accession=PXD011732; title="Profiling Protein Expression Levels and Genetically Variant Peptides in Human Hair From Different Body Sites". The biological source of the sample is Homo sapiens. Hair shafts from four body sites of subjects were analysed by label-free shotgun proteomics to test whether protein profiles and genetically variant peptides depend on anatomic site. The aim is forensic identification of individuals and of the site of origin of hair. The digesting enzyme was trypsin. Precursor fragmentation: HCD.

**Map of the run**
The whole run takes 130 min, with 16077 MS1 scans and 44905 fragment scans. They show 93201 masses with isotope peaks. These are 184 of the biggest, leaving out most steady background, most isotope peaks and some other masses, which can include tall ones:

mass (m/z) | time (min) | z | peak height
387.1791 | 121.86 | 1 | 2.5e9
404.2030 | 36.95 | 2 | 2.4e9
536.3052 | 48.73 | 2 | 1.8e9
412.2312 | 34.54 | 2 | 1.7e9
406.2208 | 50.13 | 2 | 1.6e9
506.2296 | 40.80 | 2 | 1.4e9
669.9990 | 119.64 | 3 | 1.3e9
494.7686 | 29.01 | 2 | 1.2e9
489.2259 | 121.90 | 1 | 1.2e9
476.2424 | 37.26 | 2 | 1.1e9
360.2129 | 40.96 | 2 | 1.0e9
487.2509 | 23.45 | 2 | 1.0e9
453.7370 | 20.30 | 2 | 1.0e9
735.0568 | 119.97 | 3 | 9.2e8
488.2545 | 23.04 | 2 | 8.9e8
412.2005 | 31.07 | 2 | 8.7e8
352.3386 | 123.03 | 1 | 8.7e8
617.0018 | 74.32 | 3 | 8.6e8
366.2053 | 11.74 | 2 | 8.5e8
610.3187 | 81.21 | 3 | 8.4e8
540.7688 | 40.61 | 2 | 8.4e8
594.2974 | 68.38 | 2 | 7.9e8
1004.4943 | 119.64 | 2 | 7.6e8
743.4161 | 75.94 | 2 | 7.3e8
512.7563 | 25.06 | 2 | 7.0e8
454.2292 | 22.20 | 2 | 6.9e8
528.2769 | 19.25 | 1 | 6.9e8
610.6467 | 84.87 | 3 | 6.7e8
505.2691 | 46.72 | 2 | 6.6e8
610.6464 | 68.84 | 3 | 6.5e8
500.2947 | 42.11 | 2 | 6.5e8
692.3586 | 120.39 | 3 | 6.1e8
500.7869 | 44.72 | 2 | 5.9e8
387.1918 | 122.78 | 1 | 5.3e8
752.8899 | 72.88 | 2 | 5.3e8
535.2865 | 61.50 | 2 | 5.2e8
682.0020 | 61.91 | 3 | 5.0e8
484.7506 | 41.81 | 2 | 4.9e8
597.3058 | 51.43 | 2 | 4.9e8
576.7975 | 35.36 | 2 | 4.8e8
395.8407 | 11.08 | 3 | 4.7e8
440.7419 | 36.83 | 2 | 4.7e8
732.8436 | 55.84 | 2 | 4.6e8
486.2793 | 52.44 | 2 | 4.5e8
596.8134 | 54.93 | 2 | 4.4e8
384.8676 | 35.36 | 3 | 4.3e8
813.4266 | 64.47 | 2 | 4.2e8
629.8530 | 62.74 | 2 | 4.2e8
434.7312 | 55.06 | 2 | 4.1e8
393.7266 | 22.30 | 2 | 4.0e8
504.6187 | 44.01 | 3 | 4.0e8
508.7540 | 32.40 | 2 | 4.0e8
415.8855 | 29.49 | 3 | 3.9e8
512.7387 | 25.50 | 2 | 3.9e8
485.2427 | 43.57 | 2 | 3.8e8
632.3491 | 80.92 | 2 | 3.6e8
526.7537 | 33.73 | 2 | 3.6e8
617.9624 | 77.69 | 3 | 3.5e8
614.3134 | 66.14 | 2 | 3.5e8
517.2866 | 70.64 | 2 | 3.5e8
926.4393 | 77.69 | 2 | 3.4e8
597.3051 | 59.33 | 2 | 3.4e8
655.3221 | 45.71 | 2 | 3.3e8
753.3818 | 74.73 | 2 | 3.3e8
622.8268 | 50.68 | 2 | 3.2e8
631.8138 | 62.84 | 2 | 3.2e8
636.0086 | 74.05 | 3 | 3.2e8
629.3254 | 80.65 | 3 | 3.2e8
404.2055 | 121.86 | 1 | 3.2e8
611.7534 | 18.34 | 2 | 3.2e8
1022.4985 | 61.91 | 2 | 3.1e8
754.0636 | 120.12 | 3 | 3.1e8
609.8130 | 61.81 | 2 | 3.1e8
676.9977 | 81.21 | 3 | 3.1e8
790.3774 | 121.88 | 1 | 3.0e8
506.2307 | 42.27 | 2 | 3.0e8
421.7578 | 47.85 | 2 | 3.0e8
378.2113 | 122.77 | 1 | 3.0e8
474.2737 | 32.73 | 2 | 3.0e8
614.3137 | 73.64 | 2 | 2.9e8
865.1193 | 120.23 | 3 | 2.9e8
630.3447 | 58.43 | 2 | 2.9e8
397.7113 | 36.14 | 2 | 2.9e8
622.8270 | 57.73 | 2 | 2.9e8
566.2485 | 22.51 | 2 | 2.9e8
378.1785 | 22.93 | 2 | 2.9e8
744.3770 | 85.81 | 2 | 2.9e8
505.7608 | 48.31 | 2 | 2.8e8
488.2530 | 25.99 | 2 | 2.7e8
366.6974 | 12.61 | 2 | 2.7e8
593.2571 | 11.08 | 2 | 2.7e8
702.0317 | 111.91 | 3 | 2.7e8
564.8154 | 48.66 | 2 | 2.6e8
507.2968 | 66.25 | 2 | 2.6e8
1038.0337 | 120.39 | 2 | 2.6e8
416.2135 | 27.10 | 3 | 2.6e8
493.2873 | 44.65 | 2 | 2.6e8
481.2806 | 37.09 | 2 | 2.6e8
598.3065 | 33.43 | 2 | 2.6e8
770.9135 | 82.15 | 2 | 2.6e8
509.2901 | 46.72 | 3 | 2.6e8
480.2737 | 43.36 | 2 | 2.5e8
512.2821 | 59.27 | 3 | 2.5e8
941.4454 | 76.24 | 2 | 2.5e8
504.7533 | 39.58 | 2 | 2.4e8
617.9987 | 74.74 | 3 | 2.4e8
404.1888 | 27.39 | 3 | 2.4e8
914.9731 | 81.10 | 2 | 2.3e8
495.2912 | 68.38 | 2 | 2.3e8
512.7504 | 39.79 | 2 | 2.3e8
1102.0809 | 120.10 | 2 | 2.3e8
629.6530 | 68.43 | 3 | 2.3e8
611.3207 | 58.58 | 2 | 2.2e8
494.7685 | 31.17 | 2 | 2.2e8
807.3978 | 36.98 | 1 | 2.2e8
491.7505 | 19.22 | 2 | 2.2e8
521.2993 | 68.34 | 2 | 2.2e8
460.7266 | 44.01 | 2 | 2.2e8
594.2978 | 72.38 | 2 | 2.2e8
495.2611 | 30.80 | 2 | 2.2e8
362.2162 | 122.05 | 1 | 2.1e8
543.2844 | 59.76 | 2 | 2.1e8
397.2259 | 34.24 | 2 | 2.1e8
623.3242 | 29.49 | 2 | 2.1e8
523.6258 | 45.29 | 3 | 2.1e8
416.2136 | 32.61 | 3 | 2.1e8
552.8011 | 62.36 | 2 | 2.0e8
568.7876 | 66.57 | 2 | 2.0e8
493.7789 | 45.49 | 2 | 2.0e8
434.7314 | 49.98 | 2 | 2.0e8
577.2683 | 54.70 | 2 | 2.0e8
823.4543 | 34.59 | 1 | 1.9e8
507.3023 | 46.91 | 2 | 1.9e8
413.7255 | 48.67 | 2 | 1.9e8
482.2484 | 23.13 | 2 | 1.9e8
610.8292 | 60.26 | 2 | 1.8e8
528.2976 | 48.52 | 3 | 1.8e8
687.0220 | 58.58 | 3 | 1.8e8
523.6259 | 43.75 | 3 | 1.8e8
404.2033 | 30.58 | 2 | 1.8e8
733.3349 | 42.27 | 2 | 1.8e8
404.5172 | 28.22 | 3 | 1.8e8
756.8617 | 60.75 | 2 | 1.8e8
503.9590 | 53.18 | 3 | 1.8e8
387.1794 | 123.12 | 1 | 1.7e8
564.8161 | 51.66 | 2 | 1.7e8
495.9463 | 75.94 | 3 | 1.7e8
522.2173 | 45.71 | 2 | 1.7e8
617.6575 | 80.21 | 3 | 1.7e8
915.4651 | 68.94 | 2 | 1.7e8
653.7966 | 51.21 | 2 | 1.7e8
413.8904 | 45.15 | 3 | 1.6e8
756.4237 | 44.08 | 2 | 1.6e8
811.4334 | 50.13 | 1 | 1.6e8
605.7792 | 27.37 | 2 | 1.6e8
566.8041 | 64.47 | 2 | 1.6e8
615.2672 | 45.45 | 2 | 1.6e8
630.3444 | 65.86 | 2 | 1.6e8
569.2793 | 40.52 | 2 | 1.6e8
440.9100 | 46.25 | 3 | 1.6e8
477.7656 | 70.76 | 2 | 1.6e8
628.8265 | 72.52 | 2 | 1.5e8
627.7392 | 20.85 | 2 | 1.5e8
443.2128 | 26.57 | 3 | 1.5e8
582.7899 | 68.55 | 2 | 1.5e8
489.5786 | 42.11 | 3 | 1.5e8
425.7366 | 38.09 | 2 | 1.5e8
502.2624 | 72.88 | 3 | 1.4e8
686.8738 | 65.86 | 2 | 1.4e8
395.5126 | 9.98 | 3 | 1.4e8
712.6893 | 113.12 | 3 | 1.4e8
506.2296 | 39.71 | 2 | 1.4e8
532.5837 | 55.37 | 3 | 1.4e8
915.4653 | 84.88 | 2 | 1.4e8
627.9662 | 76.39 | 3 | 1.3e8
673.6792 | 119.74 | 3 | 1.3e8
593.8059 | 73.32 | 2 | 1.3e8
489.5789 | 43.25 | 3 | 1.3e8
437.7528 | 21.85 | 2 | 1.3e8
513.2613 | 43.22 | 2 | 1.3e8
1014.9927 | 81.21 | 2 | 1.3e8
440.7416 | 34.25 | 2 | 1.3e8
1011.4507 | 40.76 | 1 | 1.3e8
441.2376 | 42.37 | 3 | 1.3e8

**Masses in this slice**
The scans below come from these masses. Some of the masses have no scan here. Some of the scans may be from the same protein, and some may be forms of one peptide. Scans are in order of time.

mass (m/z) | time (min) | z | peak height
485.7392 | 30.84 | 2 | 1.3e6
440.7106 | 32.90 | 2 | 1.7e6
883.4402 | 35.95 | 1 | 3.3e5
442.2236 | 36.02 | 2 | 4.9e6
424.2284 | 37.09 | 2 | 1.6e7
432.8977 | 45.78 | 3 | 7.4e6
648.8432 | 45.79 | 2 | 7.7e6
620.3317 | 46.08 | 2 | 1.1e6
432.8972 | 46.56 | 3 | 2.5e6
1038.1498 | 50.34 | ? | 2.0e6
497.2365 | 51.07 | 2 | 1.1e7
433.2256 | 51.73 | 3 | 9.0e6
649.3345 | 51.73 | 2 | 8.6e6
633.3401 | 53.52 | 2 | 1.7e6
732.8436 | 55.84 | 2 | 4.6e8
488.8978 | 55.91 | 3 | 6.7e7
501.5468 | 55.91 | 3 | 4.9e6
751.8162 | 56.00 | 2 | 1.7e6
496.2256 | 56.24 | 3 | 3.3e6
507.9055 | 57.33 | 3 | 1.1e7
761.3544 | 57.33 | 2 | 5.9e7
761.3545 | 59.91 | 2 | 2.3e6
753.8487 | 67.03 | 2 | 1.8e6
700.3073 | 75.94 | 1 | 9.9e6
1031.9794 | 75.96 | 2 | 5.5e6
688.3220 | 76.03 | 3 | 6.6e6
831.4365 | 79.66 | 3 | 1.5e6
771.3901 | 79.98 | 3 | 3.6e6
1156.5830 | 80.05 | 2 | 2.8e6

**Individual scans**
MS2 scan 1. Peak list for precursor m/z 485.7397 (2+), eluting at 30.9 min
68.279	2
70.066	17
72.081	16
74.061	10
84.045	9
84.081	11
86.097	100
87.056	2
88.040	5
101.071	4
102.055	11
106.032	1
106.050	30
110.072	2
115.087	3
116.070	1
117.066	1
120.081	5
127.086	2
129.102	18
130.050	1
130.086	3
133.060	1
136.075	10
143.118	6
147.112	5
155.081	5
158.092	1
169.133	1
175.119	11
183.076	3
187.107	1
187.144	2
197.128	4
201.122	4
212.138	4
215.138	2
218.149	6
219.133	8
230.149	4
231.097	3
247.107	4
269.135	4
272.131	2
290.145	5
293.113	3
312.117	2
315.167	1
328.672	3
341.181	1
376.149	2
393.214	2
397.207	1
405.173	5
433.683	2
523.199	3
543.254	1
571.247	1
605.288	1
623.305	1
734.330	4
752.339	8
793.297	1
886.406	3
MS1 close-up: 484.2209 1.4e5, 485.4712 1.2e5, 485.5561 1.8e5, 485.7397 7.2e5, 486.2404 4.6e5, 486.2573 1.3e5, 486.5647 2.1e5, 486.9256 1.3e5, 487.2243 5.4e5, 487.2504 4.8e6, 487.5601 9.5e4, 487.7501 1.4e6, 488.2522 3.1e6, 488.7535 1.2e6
Annotated peaks: [(106.050, "y1"), (219.133, "y2"), (230.149, "b2"), (393.214, "b3"), (623.305, "b5"), (752.339, "b6"), (88.040, "y1-H2O"), (201.122, "y2-H2O"), (212.138, "b2-H2O"), (605.288, "b5-H2O"), (734.330, "b6-H2O"), (74.061, "a1"), (231.097, "internal ET"), (293.113, "internal YE"), (523.199, "internal YETE"), (84.045, "immonium E-H2O"), (84.081, "immonium K-NH3"), (86.097, "immonium L/I"), (102.055, "immonium E"), (136.075, "immonium Y")]
Proposed peptide: TKYETELS
Match probability: 95%
From: Keratin, type I cuticular Ha3-I (KRT33A, O76009) (or a close relative)

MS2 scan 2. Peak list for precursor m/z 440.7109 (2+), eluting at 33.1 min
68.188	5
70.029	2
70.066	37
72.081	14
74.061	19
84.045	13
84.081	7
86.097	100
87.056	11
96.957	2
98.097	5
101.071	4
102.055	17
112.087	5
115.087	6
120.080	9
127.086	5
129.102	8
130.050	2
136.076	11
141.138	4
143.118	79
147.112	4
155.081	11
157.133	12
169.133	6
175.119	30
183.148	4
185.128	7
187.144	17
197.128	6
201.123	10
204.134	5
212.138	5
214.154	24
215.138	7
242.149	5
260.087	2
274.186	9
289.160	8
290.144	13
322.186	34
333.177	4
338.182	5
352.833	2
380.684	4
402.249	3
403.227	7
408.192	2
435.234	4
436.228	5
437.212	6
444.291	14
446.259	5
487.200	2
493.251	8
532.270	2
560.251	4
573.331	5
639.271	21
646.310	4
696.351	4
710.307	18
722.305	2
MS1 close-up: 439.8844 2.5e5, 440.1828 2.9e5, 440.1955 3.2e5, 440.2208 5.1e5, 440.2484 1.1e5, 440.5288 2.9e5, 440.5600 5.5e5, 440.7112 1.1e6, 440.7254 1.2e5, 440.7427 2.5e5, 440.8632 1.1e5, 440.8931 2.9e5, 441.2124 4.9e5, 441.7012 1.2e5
Annotated peaks: [(175.119, "y1"), (322.186, "y2"), (437.212, "y3"), (639.271, "y5"), (710.307, "y6"), (242.149, "b2"), (143.118, "a1"), (214.154, "a2"), (86.097, "immonium L/I"), (112.087, "immonium R-NH3"), (120.080, "immonium F")]
Proposed peptide: [+57.0215]-LASDDFR
Match probability: 85%
From: Keratin, type I cuticular Ha3-I (KRT33A, O76009) (or a close relative)

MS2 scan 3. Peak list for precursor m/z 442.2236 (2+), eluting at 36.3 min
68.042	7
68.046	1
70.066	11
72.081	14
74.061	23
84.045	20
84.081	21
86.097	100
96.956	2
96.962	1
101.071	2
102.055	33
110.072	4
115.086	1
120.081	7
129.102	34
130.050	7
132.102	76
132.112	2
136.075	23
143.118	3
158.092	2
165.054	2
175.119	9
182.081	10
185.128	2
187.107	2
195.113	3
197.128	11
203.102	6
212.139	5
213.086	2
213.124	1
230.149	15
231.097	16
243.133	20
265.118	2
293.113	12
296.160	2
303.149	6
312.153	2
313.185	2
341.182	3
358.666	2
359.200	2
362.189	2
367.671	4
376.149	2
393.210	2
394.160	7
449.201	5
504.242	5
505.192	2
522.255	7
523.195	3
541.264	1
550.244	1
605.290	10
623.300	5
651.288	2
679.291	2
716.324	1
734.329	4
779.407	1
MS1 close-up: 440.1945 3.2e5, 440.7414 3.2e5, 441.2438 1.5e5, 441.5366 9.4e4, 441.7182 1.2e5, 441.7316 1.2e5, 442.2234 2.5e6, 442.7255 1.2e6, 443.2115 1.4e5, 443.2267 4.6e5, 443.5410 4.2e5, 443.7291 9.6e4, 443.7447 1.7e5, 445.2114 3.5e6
Relative to scan 1, the neutral mass is about 87.03 Da lighter. Shared peaks include that scan's b2, b3 and b5. Shifted by that mass: that scan's y2 to 132.102 (y1 here).
Annotated peaks: [(132.102, "y1"), (362.189, "y3"), (230.149, "b2"), (393.210, "b3"), (522.255, "b4"), (623.300, "b5"), (312.153, "b5++"), (243.133, "y2-H2O"), (212.139, "b2-H2O"), (213.124, "b2-NH3"), (504.242, "b4-H2O"), (605.290, "b5-H2O"), (303.149, "b5-H2O++"), (734.329, "b6-H2O"), (367.671, "b6-H2O++"), (74.061, "a1"), (203.102, "internal ET-CO"), (213.086, "internal ET-H2O"), (231.097, "internal ET"), (265.118, "internal YE-CO"), (293.113, "internal YE"), (376.149, "internal YET-H2O"), (394.160, "internal YET"), (84.045, "immonium E-H2O"), (84.081, "immonium K-NH3"), (86.097, "immonium L/I"), (102.055, "immonium E"), (136.075, "immonium Y")]
Proposed peptide: TKYETEL
Match probability: 95%
From: Keratin, type I cuticular Ha3-I (KRT33A, O76009) (or a close relative)

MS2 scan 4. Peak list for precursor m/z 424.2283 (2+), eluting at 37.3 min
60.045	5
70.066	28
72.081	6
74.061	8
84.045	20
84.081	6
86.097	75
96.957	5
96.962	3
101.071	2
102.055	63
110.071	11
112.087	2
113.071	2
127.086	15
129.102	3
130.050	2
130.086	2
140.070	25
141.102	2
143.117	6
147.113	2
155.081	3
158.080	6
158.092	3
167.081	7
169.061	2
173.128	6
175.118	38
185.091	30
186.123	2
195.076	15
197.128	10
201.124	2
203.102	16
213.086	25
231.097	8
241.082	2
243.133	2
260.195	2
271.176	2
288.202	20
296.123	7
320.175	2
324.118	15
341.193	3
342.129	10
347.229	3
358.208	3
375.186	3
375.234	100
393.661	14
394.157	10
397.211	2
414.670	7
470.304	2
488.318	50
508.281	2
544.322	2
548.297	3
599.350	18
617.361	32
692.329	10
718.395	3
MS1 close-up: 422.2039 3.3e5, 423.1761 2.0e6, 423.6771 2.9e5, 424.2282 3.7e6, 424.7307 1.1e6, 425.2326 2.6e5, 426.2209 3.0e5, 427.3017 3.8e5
Annotated peaks: [(175.118, "y1"), (288.202, "y2"), (375.234, "y3"), (488.318, "y4"), (617.361, "y5"), (231.097, "b2"), (158.092, "y1-NH3"), (271.176, "y2-NH3"), (358.208, "y3-NH3"), (470.304, "y4-H2O"), (599.350, "y5-H2O"), (213.086, "b2-H2O"), (342.129, "b3-H2O"), (102.055, "a1"), (203.102, "a2"), (173.128, "internal LS-CO"), (201.124, "internal LS"), (243.133, "internal EL"), (60.045, "immonium S"), (74.061, "immonium T"), (84.045, "immonium E-H2O"), (86.097, "immonium L/I"), (112.087, "immonium R-NH3")]
Proposed peptide: ETELSLR
Match probability: 99%
From: Keratin, type I cuticular Ha3-I (KRT33A, O76009) (or a close relative)

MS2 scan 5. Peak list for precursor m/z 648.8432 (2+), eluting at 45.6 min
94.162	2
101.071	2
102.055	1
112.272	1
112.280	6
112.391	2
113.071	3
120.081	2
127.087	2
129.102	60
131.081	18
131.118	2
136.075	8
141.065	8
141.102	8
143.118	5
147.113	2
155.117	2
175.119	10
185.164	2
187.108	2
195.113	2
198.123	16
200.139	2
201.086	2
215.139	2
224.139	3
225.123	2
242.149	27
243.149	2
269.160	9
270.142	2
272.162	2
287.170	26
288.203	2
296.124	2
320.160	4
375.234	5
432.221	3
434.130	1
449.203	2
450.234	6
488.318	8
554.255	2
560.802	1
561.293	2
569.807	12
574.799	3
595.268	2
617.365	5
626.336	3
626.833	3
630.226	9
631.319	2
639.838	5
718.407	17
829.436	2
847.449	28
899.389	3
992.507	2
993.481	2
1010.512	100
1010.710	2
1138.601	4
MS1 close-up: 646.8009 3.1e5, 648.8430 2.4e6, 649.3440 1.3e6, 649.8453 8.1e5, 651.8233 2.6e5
Compared with scan 4, the neutral mass is about 449.23 Da heavier. Recurring here: scan 4's y1, y2, y3, y4 and y5.
Annotated peaks: [(175.119, "y1"), (288.203, "y2"), (375.234, "y3"), (488.318, "y4"), (617.365, "y5"), (718.407, "y6"), (847.449, "y7"), (1010.512, "y8"), (1138.601, "y9"), (569.807, "y9++"), (287.170, "b2"), (450.234, "b3"), (829.436, "y7-H2O"), (992.507, "y8-H2O"), (993.481, "y8-NH3"), (560.802, "y9-H2O++"), (561.293, "y9-NH3++"), (269.160, "b2-H2O"), (270.142, "b2-NH3"), (432.221, "b3-H2O"), (131.081, "a1"), (639.838, "precursor-H2O++"), (102.055, "immonium E"), (136.075, "immonium Y")]
Proposed peptide: [+57.0215]-TKYETELSLR
Match probability: 80%
From: Keratin, type I cuticular Ha3-I (KRT33A, O76009) (or a close relative), if the peptide is right

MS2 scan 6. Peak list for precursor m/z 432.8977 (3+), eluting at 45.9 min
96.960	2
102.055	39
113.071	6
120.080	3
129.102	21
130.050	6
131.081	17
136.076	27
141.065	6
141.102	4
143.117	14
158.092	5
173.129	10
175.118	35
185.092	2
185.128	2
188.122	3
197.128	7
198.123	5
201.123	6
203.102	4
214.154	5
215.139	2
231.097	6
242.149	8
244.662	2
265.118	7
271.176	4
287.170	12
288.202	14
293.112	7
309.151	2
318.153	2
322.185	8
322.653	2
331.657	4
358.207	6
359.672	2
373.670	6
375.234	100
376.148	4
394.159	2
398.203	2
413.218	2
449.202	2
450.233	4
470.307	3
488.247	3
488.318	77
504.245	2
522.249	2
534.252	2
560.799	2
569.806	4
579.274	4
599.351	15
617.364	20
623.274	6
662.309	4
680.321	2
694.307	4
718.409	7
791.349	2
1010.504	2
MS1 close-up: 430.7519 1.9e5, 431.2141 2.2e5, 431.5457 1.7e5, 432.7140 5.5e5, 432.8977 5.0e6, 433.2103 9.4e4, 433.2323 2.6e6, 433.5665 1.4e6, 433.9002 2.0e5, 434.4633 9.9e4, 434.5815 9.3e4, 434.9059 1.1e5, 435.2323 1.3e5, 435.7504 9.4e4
Compared with scan 4, the neutral mass is about 449.23 Da heavier. Recurring here: scan 4's y1, y2, y3, y4 and y5. Shifted by that mass: scan 4's b2 to 680.321 (b5 here).
Annotated peaks: [(175.118, "y1"), (288.202, "y2"), (375.234, "y3"), (188.122, "y3++"), (488.318, "y4"), (244.662, "y4++"), (617.364, "y5"), (718.409, "y6"), (1010.504, "y8"), (569.806, "y9++"), (287.170, "b2"), (450.233, "b3"), (579.274, "b4"), (680.321, "b5"), (158.092, "y1-NH3"), (271.176, "y2-NH3"), (358.207, "y3-NH3"), (470.307, "y4-H2O"), (599.351, "y5-H2O"), (560.799, "y9-H2O++"), (662.309, "b5-H2O"), (331.657, "b5-H2O++"), (791.349, "b6-H2O"), (131.081, "a1"), (173.129, "internal LS-CO"), (201.123, "internal LS"), (203.102, "internal ET-CO"), (231.097, "internal ET"), (265.118, "internal YE-CO"), (293.112, "internal YE"), (376.148, "internal YET-H2O"), (394.159, "internal YET"), (102.055, "immonium E"), (136.076, "immonium Y")]
Proposed peptide: [+57.0215]-TKYETELSLR
Match probability: 90%
From: Keratin, type I cuticular Ha3-I (KRT33A, O76009) (or a close relative)

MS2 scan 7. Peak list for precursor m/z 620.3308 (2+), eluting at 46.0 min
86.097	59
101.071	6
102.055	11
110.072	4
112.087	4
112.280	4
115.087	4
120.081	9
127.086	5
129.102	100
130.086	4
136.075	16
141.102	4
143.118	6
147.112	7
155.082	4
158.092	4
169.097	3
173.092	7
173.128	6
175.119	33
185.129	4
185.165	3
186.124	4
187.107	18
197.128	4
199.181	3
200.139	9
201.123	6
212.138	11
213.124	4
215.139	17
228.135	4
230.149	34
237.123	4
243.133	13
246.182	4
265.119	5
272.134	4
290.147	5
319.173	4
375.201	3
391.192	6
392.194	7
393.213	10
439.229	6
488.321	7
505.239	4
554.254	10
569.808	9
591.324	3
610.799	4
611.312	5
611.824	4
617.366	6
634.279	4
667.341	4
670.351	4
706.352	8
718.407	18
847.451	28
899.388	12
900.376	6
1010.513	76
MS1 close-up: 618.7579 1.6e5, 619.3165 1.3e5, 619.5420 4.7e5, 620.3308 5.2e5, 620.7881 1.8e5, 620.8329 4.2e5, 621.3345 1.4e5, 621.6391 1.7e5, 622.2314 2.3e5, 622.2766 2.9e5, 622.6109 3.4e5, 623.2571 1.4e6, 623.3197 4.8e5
Relative to scan 6, this peptide measures about 57.02 Da lighter. Recurring here: that scan's y1, y4, y5, y6, y8 and y9++. Moved by the same mass: scan 6's b2 to 230.149, b3 to 393.213.
Annotated peaks: [(175.119, "y1"), (488.321, "y4"), (617.366, "y5"), (718.407, "y6"), (847.451, "y7"), (1010.513, "y8"), (569.808, "y9++"), (230.149, "b2"), (393.213, "b3"), (158.092, "y1-NH3"), (212.138, "b2-H2O"), (213.124, "b2-NH3"), (375.201, "b3-H2O"), (611.824, "precursor-NH3++"), (173.128, "internal LS-CO"), (201.123, "internal LS"), (215.139, "internal EL-CO"), (243.133, "internal EL"), (86.097, "immonium L/I"), (102.055, "immonium E"), (112.087, "immonium R-NH3"), (136.075, "immonium Y")]
Proposed peptide: TKYETELSLR
Match probability: 99%
From: Keratin, type I cuticular Ha3-I (KRT33A, O76009) (or a close relative)

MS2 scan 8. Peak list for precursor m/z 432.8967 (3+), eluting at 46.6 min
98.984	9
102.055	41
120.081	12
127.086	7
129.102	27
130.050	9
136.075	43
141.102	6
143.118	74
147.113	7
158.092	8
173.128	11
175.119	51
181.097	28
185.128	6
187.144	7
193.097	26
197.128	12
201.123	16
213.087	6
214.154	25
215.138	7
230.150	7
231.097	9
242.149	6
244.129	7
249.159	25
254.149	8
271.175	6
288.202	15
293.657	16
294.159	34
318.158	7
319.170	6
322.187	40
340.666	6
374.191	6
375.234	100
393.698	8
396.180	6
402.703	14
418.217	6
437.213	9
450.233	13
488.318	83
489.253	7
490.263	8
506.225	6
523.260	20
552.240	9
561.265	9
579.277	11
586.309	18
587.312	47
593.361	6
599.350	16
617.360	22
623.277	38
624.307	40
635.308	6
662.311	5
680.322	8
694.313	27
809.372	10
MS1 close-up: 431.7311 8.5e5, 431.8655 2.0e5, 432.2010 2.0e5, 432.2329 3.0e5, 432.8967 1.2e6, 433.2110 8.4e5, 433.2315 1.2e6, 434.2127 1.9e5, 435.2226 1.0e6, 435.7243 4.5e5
Same precursor as scan 6. Recurring here: scan 6's b3, b4, b5, y1, y2, y3, y4 and y5.
Annotated peaks: [(175.119, "y1"), (288.202, "y2"), (375.234, "y3"), (488.318, "y4"), (617.360, "y5"), (450.233, "b3"), (579.277, "b4"), (680.322, "b5"), (340.666, "b5++"), (809.372, "b6"), (158.092, "y1-NH3"), (271.175, "y2-NH3"), (599.350, "y5-H2O"), (561.265, "b4-H2O"), (662.311, "b5-H2O"), (396.180, "b6-H2O++"), (102.055, "immonium E"), (136.075, "immonium Y")]
Proposed peptide: [+57.0215]-TKYETELSLR
Match probability: 55%
Other candidates: TK[+57.0215]YETELSLR (10%); TKYE[+57.0215]TELSLR (5%)
From: Keratin, type I cuticular Ha3-I (KRT33A, O76009) (or a close relative), if the peptide is right

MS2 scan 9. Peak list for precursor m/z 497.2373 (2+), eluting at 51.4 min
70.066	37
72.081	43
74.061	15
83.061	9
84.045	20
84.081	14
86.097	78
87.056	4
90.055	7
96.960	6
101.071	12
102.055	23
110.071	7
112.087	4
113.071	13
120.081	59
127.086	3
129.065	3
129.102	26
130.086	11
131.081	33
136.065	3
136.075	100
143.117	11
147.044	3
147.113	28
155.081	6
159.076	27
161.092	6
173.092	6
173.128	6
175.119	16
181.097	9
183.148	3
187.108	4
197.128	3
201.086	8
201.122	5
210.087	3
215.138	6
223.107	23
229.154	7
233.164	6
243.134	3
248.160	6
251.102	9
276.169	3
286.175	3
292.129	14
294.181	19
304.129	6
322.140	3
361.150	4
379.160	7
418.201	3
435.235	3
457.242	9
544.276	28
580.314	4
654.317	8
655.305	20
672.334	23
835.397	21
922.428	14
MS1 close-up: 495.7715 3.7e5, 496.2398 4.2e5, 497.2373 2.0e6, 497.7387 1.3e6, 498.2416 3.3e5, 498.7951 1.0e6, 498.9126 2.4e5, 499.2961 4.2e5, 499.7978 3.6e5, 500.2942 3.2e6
Annotated peaks: [(147.113, "y1"), (294.181, "y2"), (457.242, "y3"), (544.276, "y4"), (672.334, "y5"), (835.397, "y6"), (418.201, "y6++"), (922.428, "y7"), (159.076, "b2"), (322.140, "b3"), (129.102, "y1-H2O"), (130.086, "y1-NH3"), (276.169, "y2-H2O"), (654.317, "y5-H2O"), (655.305, "y5-NH3"), (304.129, "b3-H2O"), (131.081, "a2"), (223.107, "internal SY-CO"), (251.102, "internal SY"), (292.129, "internal YQ"), (361.150, "internal SYQ-H2O"), (379.160, "internal SYQ"), (84.045, "immonium Q-NH3"), (84.081, "immonium K-NH3"), (101.071, "immonium Q"), (120.081, "immonium F"), (136.075, "immonium Y")]
Proposed peptide: ASYQSYFK
Match probability: 99%
From: Keratin, type I cuticular Ha3-I (KRT33A, O76009) (or a close relative)

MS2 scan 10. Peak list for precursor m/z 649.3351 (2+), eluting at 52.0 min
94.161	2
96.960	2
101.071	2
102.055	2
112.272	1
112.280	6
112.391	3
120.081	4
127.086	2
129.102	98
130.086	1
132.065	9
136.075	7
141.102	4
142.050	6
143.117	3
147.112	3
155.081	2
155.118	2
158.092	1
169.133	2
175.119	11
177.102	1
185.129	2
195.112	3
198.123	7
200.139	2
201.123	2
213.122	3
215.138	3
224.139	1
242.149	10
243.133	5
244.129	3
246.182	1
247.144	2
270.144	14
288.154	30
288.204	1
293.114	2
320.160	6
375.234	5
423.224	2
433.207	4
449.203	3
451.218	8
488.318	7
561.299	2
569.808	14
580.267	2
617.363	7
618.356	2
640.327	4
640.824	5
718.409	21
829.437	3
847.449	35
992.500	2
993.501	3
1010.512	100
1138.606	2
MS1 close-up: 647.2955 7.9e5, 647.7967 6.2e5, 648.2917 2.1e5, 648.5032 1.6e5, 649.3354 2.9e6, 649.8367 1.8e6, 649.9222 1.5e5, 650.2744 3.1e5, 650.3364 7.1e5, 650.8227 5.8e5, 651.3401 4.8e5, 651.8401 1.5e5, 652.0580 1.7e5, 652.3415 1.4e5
Annotated peaks: nothing assigned
Proposed peptide: no reliable match

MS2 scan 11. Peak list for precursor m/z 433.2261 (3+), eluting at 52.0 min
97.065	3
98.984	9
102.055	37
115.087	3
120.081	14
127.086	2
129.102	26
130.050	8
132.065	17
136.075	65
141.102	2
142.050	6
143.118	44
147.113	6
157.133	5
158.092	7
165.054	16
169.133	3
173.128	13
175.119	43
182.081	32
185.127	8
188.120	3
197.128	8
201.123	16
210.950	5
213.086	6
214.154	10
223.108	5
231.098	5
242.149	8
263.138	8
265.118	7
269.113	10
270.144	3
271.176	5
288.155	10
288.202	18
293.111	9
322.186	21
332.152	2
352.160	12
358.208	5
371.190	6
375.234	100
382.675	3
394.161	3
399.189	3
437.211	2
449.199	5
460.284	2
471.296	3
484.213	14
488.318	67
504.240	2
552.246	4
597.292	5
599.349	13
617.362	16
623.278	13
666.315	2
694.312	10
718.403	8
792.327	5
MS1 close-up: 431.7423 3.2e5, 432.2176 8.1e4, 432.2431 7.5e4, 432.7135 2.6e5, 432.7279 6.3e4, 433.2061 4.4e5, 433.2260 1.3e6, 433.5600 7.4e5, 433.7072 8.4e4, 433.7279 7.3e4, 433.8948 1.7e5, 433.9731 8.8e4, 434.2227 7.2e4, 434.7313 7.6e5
Relative to scan 6, this peptide measures about 0.99 Da heavier. Shared peaks include that scan's y1, y2, y3, y3++, y4, y5 and y6. Moved by the same mass: that scan's b2 to 288.155.
Annotated peaks: [(175.119, "y1"), (288.202, "y2"), (375.234, "y3"), (188.120, "y3++"), (488.318, "y4"), (617.362, "y5"), (718.403, "y6"), (288.155, "b2"), (158.092, "y1-NH3"), (271.176, "y2-NH3"), (358.208, "y3-NH3"), (471.296, "y4-NH3"), (599.349, "y5-H2O"), (270.144, "b2-H2O"), (332.152, "b5-H2O++"), (173.128, "internal LS-CO"), (201.123, "internal LS"), (213.086, "internal ET-H2O"), (231.098, "internal ET"), (265.118, "internal YE-CO"), (293.111, "internal YE"), (394.161, "internal YET"), (102.055, "immonium E"), (136.075, "immonium Y")]
Proposed peptide: TK[+58.0055]YETELSLR
Match probability: 70%
From: Keratin, type I cuticular Ha3-I (KRT33A, O76009) (or a close relative), if the peptide is right

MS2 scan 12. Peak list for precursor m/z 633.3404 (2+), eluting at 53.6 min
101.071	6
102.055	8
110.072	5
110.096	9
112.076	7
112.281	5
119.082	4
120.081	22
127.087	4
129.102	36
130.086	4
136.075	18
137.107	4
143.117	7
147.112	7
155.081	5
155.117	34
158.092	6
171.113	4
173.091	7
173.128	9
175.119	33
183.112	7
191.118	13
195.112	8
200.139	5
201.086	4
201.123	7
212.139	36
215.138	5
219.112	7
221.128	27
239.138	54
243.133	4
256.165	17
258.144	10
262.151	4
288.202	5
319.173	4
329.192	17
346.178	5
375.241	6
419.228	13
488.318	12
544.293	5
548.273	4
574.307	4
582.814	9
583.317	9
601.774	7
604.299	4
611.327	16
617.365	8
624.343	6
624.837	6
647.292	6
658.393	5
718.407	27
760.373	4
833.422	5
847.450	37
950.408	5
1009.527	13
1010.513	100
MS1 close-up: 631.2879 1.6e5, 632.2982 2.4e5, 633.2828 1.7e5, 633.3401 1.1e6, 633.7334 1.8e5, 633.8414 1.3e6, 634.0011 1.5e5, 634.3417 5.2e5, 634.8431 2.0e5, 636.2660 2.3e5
Compared with scan 7, the neutral mass is about 26.02 Da heavier. Recurring here: scan 7's y1, y4, y5, y6, y7 and y8. Moved by the same mass: that scan's b2 to 256.165, b3 to 419.228.
Annotated peaks: [(175.119, "y1"), (288.202, "y2"), (488.318, "y4"), (617.365, "y5"), (718.407, "y6"), (847.450, "y7"), (1010.513, "y8"), (256.165, "b2"), (419.228, "b3"), (548.273, "b4"), (158.092, "y1-NH3"), (239.138, "b2-NH3"), (173.128, "internal LS-CO"), (183.112, "internal LS-H2O"), (201.123, "internal LS"), (215.138, "internal EL-CO"), (243.133, "internal EL"), (102.055, "immonium E"), (136.075, "immonium Y")]
Proposed peptide: [+26.0157]-TKYETELSLR
Match probability: 75%
From: Keratin, type I cuticular Ha3-I (KRT33A, O76009) (or a close relative), if the peptide is right

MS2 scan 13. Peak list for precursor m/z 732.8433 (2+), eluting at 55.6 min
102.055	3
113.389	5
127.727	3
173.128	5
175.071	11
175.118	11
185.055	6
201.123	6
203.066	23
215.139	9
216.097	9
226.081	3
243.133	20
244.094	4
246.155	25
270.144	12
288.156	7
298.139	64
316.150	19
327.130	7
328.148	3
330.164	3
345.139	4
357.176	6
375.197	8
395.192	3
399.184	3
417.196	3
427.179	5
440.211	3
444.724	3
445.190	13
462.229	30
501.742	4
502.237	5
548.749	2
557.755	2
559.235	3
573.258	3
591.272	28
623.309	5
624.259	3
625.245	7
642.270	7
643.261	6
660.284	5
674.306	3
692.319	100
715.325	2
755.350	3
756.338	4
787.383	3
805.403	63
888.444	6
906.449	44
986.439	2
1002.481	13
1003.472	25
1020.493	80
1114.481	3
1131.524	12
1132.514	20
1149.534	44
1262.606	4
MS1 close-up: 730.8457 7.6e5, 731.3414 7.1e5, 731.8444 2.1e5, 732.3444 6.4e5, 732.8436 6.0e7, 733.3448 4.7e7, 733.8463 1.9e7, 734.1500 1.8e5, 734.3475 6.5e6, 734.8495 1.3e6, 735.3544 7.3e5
Annotated peaks: [(175.118, "y1"), (246.155, "y2"), (375.197, "y3"), (462.229, "y4"), (591.272, "y5"), (692.319, "y6"), (805.403, "y7"), (906.449, "y8"), (1020.493, "y9"), (1149.534, "y10"), (203.066, "b2"), (316.150, "b3"), (445.190, "b4"), (559.235, "b5"), (660.284, "b6"), (573.258, "y5-H2O"), (674.306, "y6-H2O"), (888.444, "y8-H2O"), (444.724, "y8-H2O++"), (1002.481, "y9-H2O"), (501.742, "y9-H2O++"), (502.237, "y9-NH3++"), (1131.524, "y10-H2O"), (1132.514, "y10-NH3"), (185.055, "b2-H2O"), (298.139, "b3-H2O"), (427.179, "b4-H2O"), (642.270, "b6-H2O"), (643.261, "b6-NH3"), (755.350, "b7-H2O"), (756.338, "b7-NH3"), (175.071, "a2"), (288.156, "a3"), (417.196, "a4"), (173.128, "internal SL-CO"), (201.123, "internal SL"), (215.139, "internal TL"), (216.097, "internal NT"), (226.081, "internal EN-H2O"), (243.133, "internal LE"), (244.094, "internal EN"), (327.130, "internal ENT-H2O"), (330.164, "internal SLE"), (345.139, "internal ENT"), (357.176, "internal LEN"), (102.055, "immonium E")]
Proposed peptide: DSLENTLTESEAR
Match probability: 99%
From: Keratin, type I cuticular Ha1 (KRT31, Q15323) (or a close relative)

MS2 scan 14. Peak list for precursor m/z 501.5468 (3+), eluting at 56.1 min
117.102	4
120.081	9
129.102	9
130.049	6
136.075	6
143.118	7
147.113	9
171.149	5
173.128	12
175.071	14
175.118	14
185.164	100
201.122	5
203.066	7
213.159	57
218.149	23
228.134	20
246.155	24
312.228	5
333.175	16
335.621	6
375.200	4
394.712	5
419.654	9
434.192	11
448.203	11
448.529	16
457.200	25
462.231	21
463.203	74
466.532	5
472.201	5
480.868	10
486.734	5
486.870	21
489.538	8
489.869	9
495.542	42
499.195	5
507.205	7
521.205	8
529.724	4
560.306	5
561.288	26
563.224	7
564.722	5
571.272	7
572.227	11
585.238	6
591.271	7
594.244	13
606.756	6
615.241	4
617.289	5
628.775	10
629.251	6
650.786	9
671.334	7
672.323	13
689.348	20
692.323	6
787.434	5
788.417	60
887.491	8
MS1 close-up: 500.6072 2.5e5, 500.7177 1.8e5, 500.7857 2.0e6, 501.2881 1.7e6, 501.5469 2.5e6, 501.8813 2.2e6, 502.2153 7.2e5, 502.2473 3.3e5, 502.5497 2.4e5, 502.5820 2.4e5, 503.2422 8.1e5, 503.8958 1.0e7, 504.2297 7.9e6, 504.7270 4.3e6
Compared with scan 13, the neutral mass is about 37.95 Da heavier. The peaks in common include that scan's b2, y1, y2, y3, y4, y5 and y6.
Annotated peaks: [(175.118, "y1"), (246.155, "y2"), (375.200, "y3"), (462.231, "y4"), (591.271, "y5"), (692.323, "y6"), (594.244, "y10++"), (650.786, "y11++"), (434.192, "y11+++"), (463.203, "y12+++"), (203.066, "b2"), (585.238, "y10-H2O++"), (175.071, "a2"), (495.542, "precursor-H2O+++")]
Proposed peptide: DSLENTLTESEAR + a calcium ion in place of two protons (+37.947 Da) (site open)
Match probability: 90%
From: Keratin, type I cuticular Ha1 (KRT31, Q15323) (or a close relative)

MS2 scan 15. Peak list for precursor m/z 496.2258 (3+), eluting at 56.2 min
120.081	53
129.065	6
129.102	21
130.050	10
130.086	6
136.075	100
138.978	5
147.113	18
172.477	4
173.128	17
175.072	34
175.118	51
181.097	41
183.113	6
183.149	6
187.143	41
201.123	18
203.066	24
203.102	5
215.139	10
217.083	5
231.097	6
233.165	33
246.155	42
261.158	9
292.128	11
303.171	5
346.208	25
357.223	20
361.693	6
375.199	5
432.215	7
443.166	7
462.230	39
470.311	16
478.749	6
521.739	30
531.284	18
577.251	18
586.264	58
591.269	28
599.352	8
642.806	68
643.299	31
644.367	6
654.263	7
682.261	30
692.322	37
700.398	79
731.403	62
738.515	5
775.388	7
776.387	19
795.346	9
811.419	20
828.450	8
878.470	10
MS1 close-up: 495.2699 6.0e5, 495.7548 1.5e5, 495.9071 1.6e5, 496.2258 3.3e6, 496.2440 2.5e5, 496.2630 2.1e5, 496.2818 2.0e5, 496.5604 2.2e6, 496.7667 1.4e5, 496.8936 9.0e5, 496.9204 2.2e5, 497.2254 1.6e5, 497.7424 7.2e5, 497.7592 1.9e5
Against scan 13, the neutral mass is about 21.98 Da heavier. The peaks in common include scan 13's b2, y1, y2, y3, y4, y5 and y6. Moved by the same mass: scan 13's b6 to 682.261.
Annotated peaks: [(175.118, "y1"), (246.155, "y2"), (375.199, "y3"), (462.230, "y4"), (591.269, "y5"), (692.322, "y6"), (586.264, "y10++"), (642.806, "y11++"), (203.066, "b2"), (682.261, "b6"), (795.346, "b7"), (577.251, "y10-H2O++"), (175.072, "a2")]
Proposed peptide: DSLENTLTESEAR plus a sodium ion in place of a proton (+21.982 Da), site not determined
Match probability: 90%
From: Keratin, type I cuticular Ha1 (KRT31, Q15323) (or a close relative)

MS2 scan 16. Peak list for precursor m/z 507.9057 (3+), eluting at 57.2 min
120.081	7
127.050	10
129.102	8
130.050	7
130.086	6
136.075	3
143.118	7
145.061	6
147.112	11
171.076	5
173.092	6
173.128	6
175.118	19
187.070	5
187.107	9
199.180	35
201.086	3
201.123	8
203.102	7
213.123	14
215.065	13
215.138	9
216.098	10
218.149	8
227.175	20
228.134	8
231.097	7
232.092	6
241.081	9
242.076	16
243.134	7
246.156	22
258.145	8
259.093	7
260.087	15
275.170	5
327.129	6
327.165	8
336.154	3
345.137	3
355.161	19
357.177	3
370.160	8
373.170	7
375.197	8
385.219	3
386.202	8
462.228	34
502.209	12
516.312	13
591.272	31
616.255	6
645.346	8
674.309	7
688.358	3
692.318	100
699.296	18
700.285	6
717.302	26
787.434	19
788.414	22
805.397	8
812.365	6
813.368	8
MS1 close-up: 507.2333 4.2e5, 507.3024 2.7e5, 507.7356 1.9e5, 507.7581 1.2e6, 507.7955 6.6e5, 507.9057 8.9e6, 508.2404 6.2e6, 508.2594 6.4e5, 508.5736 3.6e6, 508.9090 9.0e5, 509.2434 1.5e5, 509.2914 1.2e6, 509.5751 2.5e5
Against scan 13, the neutral mass is about 57.02 Da heavier. Shared peaks include scan 13's y1, y2, y3, y4, y5, y6 and y7. Shifted by that mass: that scan's b2 to 260.087, b3 to 373.170, b4 to 502.209, b5 to 616.255, b6 to 717.302.
Annotated peaks: [(175.118, "y1"), (246.156, "y2"), (375.197, "y3"), (462.228, "y4"), (591.272, "y5"), (692.318, "y6"), (805.397, "y7"), (260.087, "b2"), (373.170, "b3"), (502.209, "b4"), (616.255, "b5"), (717.302, "b6"), (674.309, "y6-H2O"), (242.076, "b2-H2O"), (355.161, "b3-H2O"), (699.296, "b6-H2O"), (145.061, "a1"), (232.092, "a2"), (173.092, "internal EA-CO"), (173.128, "internal SL-CO"), (201.086, "internal EA"), (201.123, "internal SL"), (203.102, "internal TE-CO"), (215.138, "internal TL"), (216.098, "internal NT"), (231.097, "internal TE"), (243.134, "internal LE"), (327.129, "internal ENT-H2O"), (345.137, "internal ENT"), (357.177, "internal LEN")]
Proposed peptide: [+57.0215]-DSLENTLTESEAR
Match probability: 70%
Other candidates: D[+57.0215]SLENTLTESEAR (5%)
From: Keratin, type I cuticular Ha1 (KRT31, Q15323) (or a close relative), if the peptide is right

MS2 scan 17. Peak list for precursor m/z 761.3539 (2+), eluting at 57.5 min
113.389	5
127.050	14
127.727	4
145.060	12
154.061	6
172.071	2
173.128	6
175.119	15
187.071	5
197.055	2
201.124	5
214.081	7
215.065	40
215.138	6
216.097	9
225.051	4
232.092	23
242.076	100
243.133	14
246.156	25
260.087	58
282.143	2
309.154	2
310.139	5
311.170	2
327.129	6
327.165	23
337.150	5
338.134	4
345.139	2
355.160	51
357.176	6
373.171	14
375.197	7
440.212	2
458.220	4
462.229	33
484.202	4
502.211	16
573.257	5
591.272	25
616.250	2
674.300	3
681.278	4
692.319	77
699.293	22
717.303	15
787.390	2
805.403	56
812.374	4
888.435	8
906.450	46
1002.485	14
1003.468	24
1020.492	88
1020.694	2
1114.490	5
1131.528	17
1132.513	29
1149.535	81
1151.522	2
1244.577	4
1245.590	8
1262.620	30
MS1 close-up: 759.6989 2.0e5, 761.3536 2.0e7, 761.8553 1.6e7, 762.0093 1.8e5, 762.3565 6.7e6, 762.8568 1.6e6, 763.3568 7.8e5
Compared with scan 13, the neutral mass is about 57.02 Da heavier. Recurring here: that scan's y3, y4, y5, y6, y7, y8, y9 and y10. Shifted by that mass: scan 13's b2 to 260.087, b3 to 373.171, b4 to 502.211, b5 to 616.250, b6 to 717.303.
Annotated peaks: [(175.119, "y1"), (246.156, "y2"), (375.197, "y3"), (462.229, "y4"), (591.272, "y5"), (692.319, "y6"), (805.403, "y7"), (906.450, "y8"), (1020.492, "y9"), (1149.535, "y10"), (1262.620, "y11"), (260.087, "b2"), (373.171, "b3"), (502.211, "b4"), (616.250, "b5"), (717.303, "b6"), (573.257, "y5-H2O"), (787.390, "y7-H2O"), (888.435, "y8-H2O"), (1002.485, "y9-H2O"), (1003.468, "y9-NH3"), (1131.528, "y10-H2O"), (1132.513, "y10-NH3"), (1245.590, "y11-NH3"), (242.076, "b2-H2O"), (355.160, "b3-H2O"), (484.202, "b4-H2O"), (699.293, "b6-H2O"), (812.374, "b7-H2O"), (145.060, "a1"), (232.092, "a2"), (173.128, "internal SL-CO"), (201.124, "internal SL"), (215.138, "internal TL"), (216.097, "internal NT"), (243.133, "internal LE"), (327.129, "internal ENT-H2O"), (345.139, "internal ENT"), (357.176, "internal LEN"), (458.220, "internal LENT")]
Proposed peptide: [+57.0215]-DSLENTLTESEAR
Match probability: 60%
Other candidates: D[+57.0215]SLENTLTESEAR (10%)
From: Keratin, type I cuticular Ha1 (KRT31, Q15323) (or a close relative), if the peptide is right

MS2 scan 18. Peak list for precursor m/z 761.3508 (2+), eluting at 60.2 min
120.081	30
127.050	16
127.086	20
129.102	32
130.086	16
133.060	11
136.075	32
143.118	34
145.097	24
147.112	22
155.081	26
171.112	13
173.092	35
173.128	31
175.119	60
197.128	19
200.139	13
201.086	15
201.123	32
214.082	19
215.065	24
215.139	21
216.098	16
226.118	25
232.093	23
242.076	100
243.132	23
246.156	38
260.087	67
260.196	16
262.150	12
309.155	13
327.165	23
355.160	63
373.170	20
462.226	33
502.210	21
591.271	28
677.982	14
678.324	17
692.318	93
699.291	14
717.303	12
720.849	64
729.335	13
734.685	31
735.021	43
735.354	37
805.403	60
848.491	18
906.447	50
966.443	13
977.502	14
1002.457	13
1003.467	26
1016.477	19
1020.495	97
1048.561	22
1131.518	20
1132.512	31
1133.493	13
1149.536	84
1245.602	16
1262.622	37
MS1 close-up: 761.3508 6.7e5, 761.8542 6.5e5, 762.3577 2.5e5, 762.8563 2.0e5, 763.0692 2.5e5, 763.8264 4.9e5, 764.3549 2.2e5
Against scan 13, the neutral mass is about 57.02 Da heavier. Recurring here: that scan's y2, y4, y5, y6, y7, y8, y9 and y10. Moved by the same mass: scan 13's b2 to 260.087, b3 to 373.170, b4 to 502.210, b6 to 717.303.
Annotated peaks: [(175.119, "y1"), (246.156, "y2"), (462.226, "y4"), (591.271, "y5"), (692.318, "y6"), (805.403, "y7"), (906.447, "y8"), (1020.495, "y9"), (1149.536, "y10"), (1262.622, "y11"), (260.087, "b2"), (373.170, "b3"), (502.210, "b4"), (717.303, "b6"), (1003.467, "y9-NH3"), (1131.518, "y10-H2O"), (1132.512, "y10-NH3"), (1245.602, "y11-NH3"), (242.076, "b2-H2O"), (355.160, "b3-H2O"), (699.291, "b6-H2O"), (232.093, "a2"), (173.092, "internal EA-CO"), (173.128, "internal SL-CO"), (197.128, "internal TL-H2O"), (201.086, "internal EA"), (201.123, "internal SL"), (215.139, "internal TL"), (216.098, "internal NT"), (243.132, "internal LE")]
Proposed peptide: [+57.0215]-DSLENTLTESEAR
Match probability: 70%
From: Keratin, type I cuticular Ha1 (KRT31, Q15323) (or a close relative), if the peptide is right

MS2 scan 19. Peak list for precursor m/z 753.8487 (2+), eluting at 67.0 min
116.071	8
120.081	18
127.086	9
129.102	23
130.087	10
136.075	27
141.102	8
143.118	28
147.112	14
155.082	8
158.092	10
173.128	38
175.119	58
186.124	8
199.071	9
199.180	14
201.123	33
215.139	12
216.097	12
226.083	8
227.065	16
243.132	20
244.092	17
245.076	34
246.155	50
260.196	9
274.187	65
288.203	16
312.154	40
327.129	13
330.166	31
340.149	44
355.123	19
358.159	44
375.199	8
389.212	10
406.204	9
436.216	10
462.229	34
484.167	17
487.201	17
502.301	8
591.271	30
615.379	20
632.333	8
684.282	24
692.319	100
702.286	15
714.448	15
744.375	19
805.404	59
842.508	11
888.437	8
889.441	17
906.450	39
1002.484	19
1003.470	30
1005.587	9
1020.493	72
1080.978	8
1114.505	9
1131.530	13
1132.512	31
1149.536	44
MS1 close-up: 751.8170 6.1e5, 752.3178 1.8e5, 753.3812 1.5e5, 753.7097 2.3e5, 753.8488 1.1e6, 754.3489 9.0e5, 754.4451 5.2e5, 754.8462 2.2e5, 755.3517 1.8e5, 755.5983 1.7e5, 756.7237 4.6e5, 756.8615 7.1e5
Relative to scan 13, the neutral mass is about 42.01 Da heavier. Recurring here: scan 13's y3, y4, y5, y6, y7, y8, y9 and y10. Moved by the same mass: that scan's b2 to 245.076, b3 to 358.159, b4 to 487.201, b6 to 702.286.
Annotated peaks: [(175.119, "y1"), (246.155, "y2"), (375.199, "y3"), (462.229, "y4"), (591.271, "y5"), (692.319, "y6"), (805.404, "y7"), (906.450, "y8"), (1020.493, "y9"), (1149.536, "y10"), (245.076, "b2"), (358.159, "b3"), (487.201, "b4"), (702.286, "b6"), (158.092, "y1-NH3"), (888.437, "y8-H2O"), (1002.484, "y9-H2O"), (1003.470, "y9-NH3"), (1131.530, "y10-H2O"), (227.065, "b2-H2O"), (340.149, "b3-H2O"), (684.282, "b6-H2O"), (330.166, "a3"), (173.128, "internal SL-CO"), (201.123, "internal SL"), (215.139, "internal TL"), (216.097, "internal NT"), (226.083, "internal EN-H2O"), (243.132, "internal LE"), (244.092, "internal EN")]
Proposed peptide: [+42.0106]-DSLENTLTESEAR
Match probability: 90%
From: Keratin, type I cuticular Ha1 (KRT31, Q15323) (or a close relative)

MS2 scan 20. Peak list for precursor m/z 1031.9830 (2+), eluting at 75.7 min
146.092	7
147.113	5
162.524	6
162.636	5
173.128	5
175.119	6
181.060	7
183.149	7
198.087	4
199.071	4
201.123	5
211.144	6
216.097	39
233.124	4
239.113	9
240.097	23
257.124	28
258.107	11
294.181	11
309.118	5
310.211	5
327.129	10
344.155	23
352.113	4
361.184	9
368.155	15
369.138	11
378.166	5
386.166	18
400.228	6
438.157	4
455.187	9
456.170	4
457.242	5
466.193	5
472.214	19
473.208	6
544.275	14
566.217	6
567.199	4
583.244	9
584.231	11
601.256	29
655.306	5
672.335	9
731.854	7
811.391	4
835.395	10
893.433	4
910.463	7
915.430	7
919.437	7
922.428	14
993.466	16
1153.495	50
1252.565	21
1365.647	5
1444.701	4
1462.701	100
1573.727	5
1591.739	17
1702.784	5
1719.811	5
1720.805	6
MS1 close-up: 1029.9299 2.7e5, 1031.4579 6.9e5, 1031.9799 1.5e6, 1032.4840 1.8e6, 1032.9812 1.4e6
Against scan 9, the neutral mass is about 1069.49 Da heavier. The peaks in common include scan 9's y1, y2, y3, y4, y5, y6 and y7.
Annotated peaks: [(147.113, "y1"), (294.181, "y2"), (457.242, "y3"), (544.275, "y4"), (672.335, "y5"), (835.395, "y6"), (922.428, "y7"), (993.466, "y8"), (1153.495, "y9"), (1252.565, "y10"), (1365.647, "y11"), (1462.701, "y12"), (731.854, "y12++"), (1591.739, "y13"), (1719.811, "y14"), (216.097, "b2"), (344.155, "b3"), (472.214, "b4"), (601.256, "b5"), (811.391, "b7"), (910.463, "b8"), (655.306, "y5-NH3"), (1444.701, "y12-H2O"), (1573.727, "y13-H2O"), (1702.784, "y14-NH3"), (915.430, "y15-H2O++"), (198.087, "b2-H2O"), (199.071, "b2-NH3"), (327.129, "b3-NH3"), (455.187, "b4-NH3"), (583.244, "b5-H2O"), (584.231, "b5-NH3"), (893.433, "b8-NH3"), (183.149, "internal PL-CO"), (211.144, "internal PL"), (240.097, "internal QE-H2O"), (257.124, "internal QQ"), (258.107, "internal QE"), (310.211, "internal PLV"), (368.155, "internal QQE-H2O"), (386.166, "internal QQE"), (466.193, "internal SYQS"), (1720.805, "y14 isotope")]
Proposed peptide: SQQQEPLVC[+57.0215]ASYQSYFK
Match probability: 99%
From: Keratin, type I cuticular Ha3-I (KRT33A, O76009) (or a close relative)

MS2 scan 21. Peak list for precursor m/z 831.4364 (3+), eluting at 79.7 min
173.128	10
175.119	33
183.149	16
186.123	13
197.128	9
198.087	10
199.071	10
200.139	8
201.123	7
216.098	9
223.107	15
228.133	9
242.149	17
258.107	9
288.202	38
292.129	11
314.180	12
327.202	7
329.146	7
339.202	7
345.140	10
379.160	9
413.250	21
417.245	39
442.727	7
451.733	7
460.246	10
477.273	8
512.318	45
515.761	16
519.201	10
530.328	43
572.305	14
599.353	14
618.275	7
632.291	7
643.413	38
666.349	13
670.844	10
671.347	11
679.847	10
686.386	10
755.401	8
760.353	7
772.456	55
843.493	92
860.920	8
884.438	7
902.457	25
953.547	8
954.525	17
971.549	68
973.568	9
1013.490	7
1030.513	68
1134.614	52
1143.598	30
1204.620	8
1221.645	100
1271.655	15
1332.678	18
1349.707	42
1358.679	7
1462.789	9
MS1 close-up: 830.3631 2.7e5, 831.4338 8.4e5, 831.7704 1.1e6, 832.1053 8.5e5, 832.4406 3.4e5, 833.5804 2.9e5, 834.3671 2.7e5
Annotated peaks: nothing assigned
Proposed peptide: unidentified

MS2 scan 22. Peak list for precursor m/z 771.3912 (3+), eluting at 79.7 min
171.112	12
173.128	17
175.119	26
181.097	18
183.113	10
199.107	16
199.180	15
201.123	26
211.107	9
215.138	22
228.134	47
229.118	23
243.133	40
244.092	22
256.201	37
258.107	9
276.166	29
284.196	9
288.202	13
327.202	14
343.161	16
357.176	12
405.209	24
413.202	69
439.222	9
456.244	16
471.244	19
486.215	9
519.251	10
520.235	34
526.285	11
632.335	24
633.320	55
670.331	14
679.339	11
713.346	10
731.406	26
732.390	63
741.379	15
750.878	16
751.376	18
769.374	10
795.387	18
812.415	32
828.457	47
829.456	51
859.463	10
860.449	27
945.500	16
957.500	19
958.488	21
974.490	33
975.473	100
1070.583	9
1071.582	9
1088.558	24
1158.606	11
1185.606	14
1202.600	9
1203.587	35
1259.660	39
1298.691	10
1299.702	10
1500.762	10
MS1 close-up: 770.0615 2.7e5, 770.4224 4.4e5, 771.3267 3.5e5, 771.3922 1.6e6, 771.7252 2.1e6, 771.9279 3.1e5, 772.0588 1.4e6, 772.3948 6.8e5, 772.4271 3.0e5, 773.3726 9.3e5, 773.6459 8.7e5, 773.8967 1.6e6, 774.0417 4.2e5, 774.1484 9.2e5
Annotated peaks: [(175.119, "y1"), (276.166, "y2"), (405.209, "y3"), (520.235, "y4"), (633.320, "y5"), (732.390, "y6"), (860.449, "y7"), (975.473, "y8"), (1088.558, "y9"), (1203.587, "y10"), (1500.762, "y13"), (750.878, "y13++"), (228.134, "b2"), (327.202, "b3"), (456.244, "b4"), (741.379, "b7"), (812.415, "b8"), (211.107, "b2-NH3"), (439.222, "b4-NH3"), (795.387, "b8-NH3"), (171.112, "internal PT-CO"), (173.128, "internal TV-CO"), (181.097, "internal PT-H2O"), (183.113, "internal TV-H2O"), (199.107, "internal PT"), (201.123, "internal TV"), (229.118, "internal VE"), (244.092, "internal N[+0.9840]Q"), (258.107, "internal DAA"), (343.161, "internal NVE"), (357.176, "internal LN[+0.9840]Q"), (413.202, "internal PTVD"), (526.285, "internal PTVDL"), (751.376, "y13++ isotope")]
Proposed peptide: LNVEVDAAPTVDLN[+0.9840]QVLN[+0.9840]ETR
Match probability: 95%
From: Keratin, type I cuticular Ha3-I (KRT33A, O76009) (or a close relative)

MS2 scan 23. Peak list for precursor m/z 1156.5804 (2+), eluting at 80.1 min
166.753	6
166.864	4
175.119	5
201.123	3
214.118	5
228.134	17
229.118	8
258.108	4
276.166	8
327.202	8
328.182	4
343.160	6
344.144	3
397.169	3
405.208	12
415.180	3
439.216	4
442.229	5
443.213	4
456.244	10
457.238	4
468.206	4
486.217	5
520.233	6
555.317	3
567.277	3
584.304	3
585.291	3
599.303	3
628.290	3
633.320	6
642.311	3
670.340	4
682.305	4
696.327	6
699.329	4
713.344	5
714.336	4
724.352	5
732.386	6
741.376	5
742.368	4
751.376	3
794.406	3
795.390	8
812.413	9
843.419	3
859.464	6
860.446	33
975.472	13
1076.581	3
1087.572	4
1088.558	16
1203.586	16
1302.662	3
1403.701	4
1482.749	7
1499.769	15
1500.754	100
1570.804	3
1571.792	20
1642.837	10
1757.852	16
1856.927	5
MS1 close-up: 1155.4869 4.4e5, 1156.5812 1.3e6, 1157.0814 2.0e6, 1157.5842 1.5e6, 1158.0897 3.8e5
Same neutral mass as scan 22, in a different charge state and at about the same time. Shared peaks include that scan's y4, y5, y6, y7, y8, y9, y10 and y13.
Annotated peaks: [(175.119, "y1"), (276.166, "y2"), (405.208, "y3"), (520.233, "y4"), (633.320, "y5"), (732.386, "y6"), (860.446, "y7"), (975.472, "y8"), (1088.558, "y9"), (1203.586, "y10"), (1302.662, "y11"), (1403.701, "y12"), (1500.754, "y13"), (1571.792, "y14"), (1642.837, "y15"), (1757.852, "y16"), (1856.927, "y17"), (228.134, "b2"), (327.202, "b3"), (456.244, "b4"), (555.317, "b5"), (670.340, "b6"), (741.376, "b7"), (812.413, "b8"), (843.419, "y7-NH3"), (1482.749, "y13-H2O"), (742.368, "y13-NH3++"), (439.216, "b4-NH3"), (724.352, "b7-NH3"), (794.406, "b8-H2O"), (795.390, "b8-NH3"), (201.123, "internal TV"), (214.118, "internal NV"), (229.118, "internal VE"), (258.108, "internal DAA"), (343.160, "internal NVE"), (344.144, "internal EVD"), (415.180, "internal EVDA"), (442.229, "internal NVEV"), (443.213, "internal VEVD")]
Proposed peptide: LNVEVDAAPTVDLN[+0.9840]QVLN[+0.9840]ETR
Match probability: 99%
From: Keratin, type I cuticular Ha3-I (KRT33A, O76009) (or a close relative)

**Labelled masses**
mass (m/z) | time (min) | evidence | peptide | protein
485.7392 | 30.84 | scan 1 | TKYETELS | KRT33A (or a close relative)
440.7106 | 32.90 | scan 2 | [+57.0215]-LASDDFR | KRT33A (or a close relative)
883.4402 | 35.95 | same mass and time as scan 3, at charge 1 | TKYETEL | KRT33A (or a close relative)
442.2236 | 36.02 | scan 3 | TKYETEL | KRT33A (or a close relative)
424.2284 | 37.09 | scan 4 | ETELSLR | KRT33A (or a close relative)
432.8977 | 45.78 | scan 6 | [+57.0215]-TKYETELSLR | KRT33A (or a close relative)
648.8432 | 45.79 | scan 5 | [+57.0215]-TKYETELSLR (uncertain) | KRT33A (or a close relative), if the peptide is right
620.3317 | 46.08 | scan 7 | TKYETELSLR | KRT33A (or a close relative)
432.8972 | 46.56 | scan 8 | [+57.0215]-TKYETELSLR (uncertain) | KRT33A (or a close relative), if the peptide is right
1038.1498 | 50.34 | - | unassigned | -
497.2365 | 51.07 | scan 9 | ASYQSYFK | KRT33A (or a close relative)
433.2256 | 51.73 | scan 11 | TK[+58.0055]YETELSLR (uncertain) | KRT33A (or a close relative), if the peptide is right
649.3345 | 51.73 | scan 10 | unassigned | -
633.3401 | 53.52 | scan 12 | [+26.0157]-TKYETELSLR (uncertain) | KRT33A (or a close relative), if the peptide is right
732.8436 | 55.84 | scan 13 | DSLENTLTESEAR | KRT31 (or a close relative)
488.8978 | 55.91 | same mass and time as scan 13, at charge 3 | DSLENTLTESEAR | KRT31 (or a close relative)
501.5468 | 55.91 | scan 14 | DSLENTLTESEAR with a calcium ion in place of two protons (+37.947 Da) (unlocalised) | KRT31 (or a close relative)
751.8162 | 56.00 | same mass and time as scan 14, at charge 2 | DSLENTLTESEAR plus a calcium ion in place of two protons (+37.947 Da), site not determined | KRT31 (or a close relative)
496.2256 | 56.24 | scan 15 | DSLENTLTESEAR, carrying a sodium ion in place of a proton (+21.982 Da) at an undetermined site | KRT31 (or a close relative)
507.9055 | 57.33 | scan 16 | [+57.0215]-DSLENTLTESEAR (uncertain) | KRT31 (or a close relative), if the peptide is right
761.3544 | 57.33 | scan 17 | [+57.0215]-DSLENTLTESEAR (uncertain) | KRT31 (or a close relative), if the peptide is right
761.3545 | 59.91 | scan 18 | [+57.0215]-DSLENTLTESEAR (uncertain) | KRT31 (or a close relative), if the peptide is right
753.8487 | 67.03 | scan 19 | [+42.0106]-DSLENTLTESEAR | KRT31 (or a close relative)
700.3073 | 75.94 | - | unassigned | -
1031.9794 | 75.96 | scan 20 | SQQQEPLVC[+57.0215]ASYQSYFK | KRT33A (or a close relative)
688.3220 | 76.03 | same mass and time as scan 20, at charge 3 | SQQQEPLVC[+57.0215]ASYQSYFK | KRT33A (or a close relative)
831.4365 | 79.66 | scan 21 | unassigned | -
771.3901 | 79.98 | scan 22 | LNVEVDAAPTVDLN[+0.9840]QVLN[+0.9840]ETR | KRT33A (or a close relative)
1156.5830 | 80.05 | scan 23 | LNVEVDAAPTVDLN[+0.9840]QVLN[+0.9840]ETR | KRT33A (or a close relative)

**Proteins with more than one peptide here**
- Scans 1, 2, 3, 4, 6, 7, 9, 20, 22 and 23: 8 peptides of Keratin, type I cuticular Ha3-I (KRT33A, O76009). These scans cover residues 92-108, 136-152 and 209-229 of its 404 residues. 5 of the peptides could also come from a close relative. Scans 5, 8, 11 and 12 may belong here too.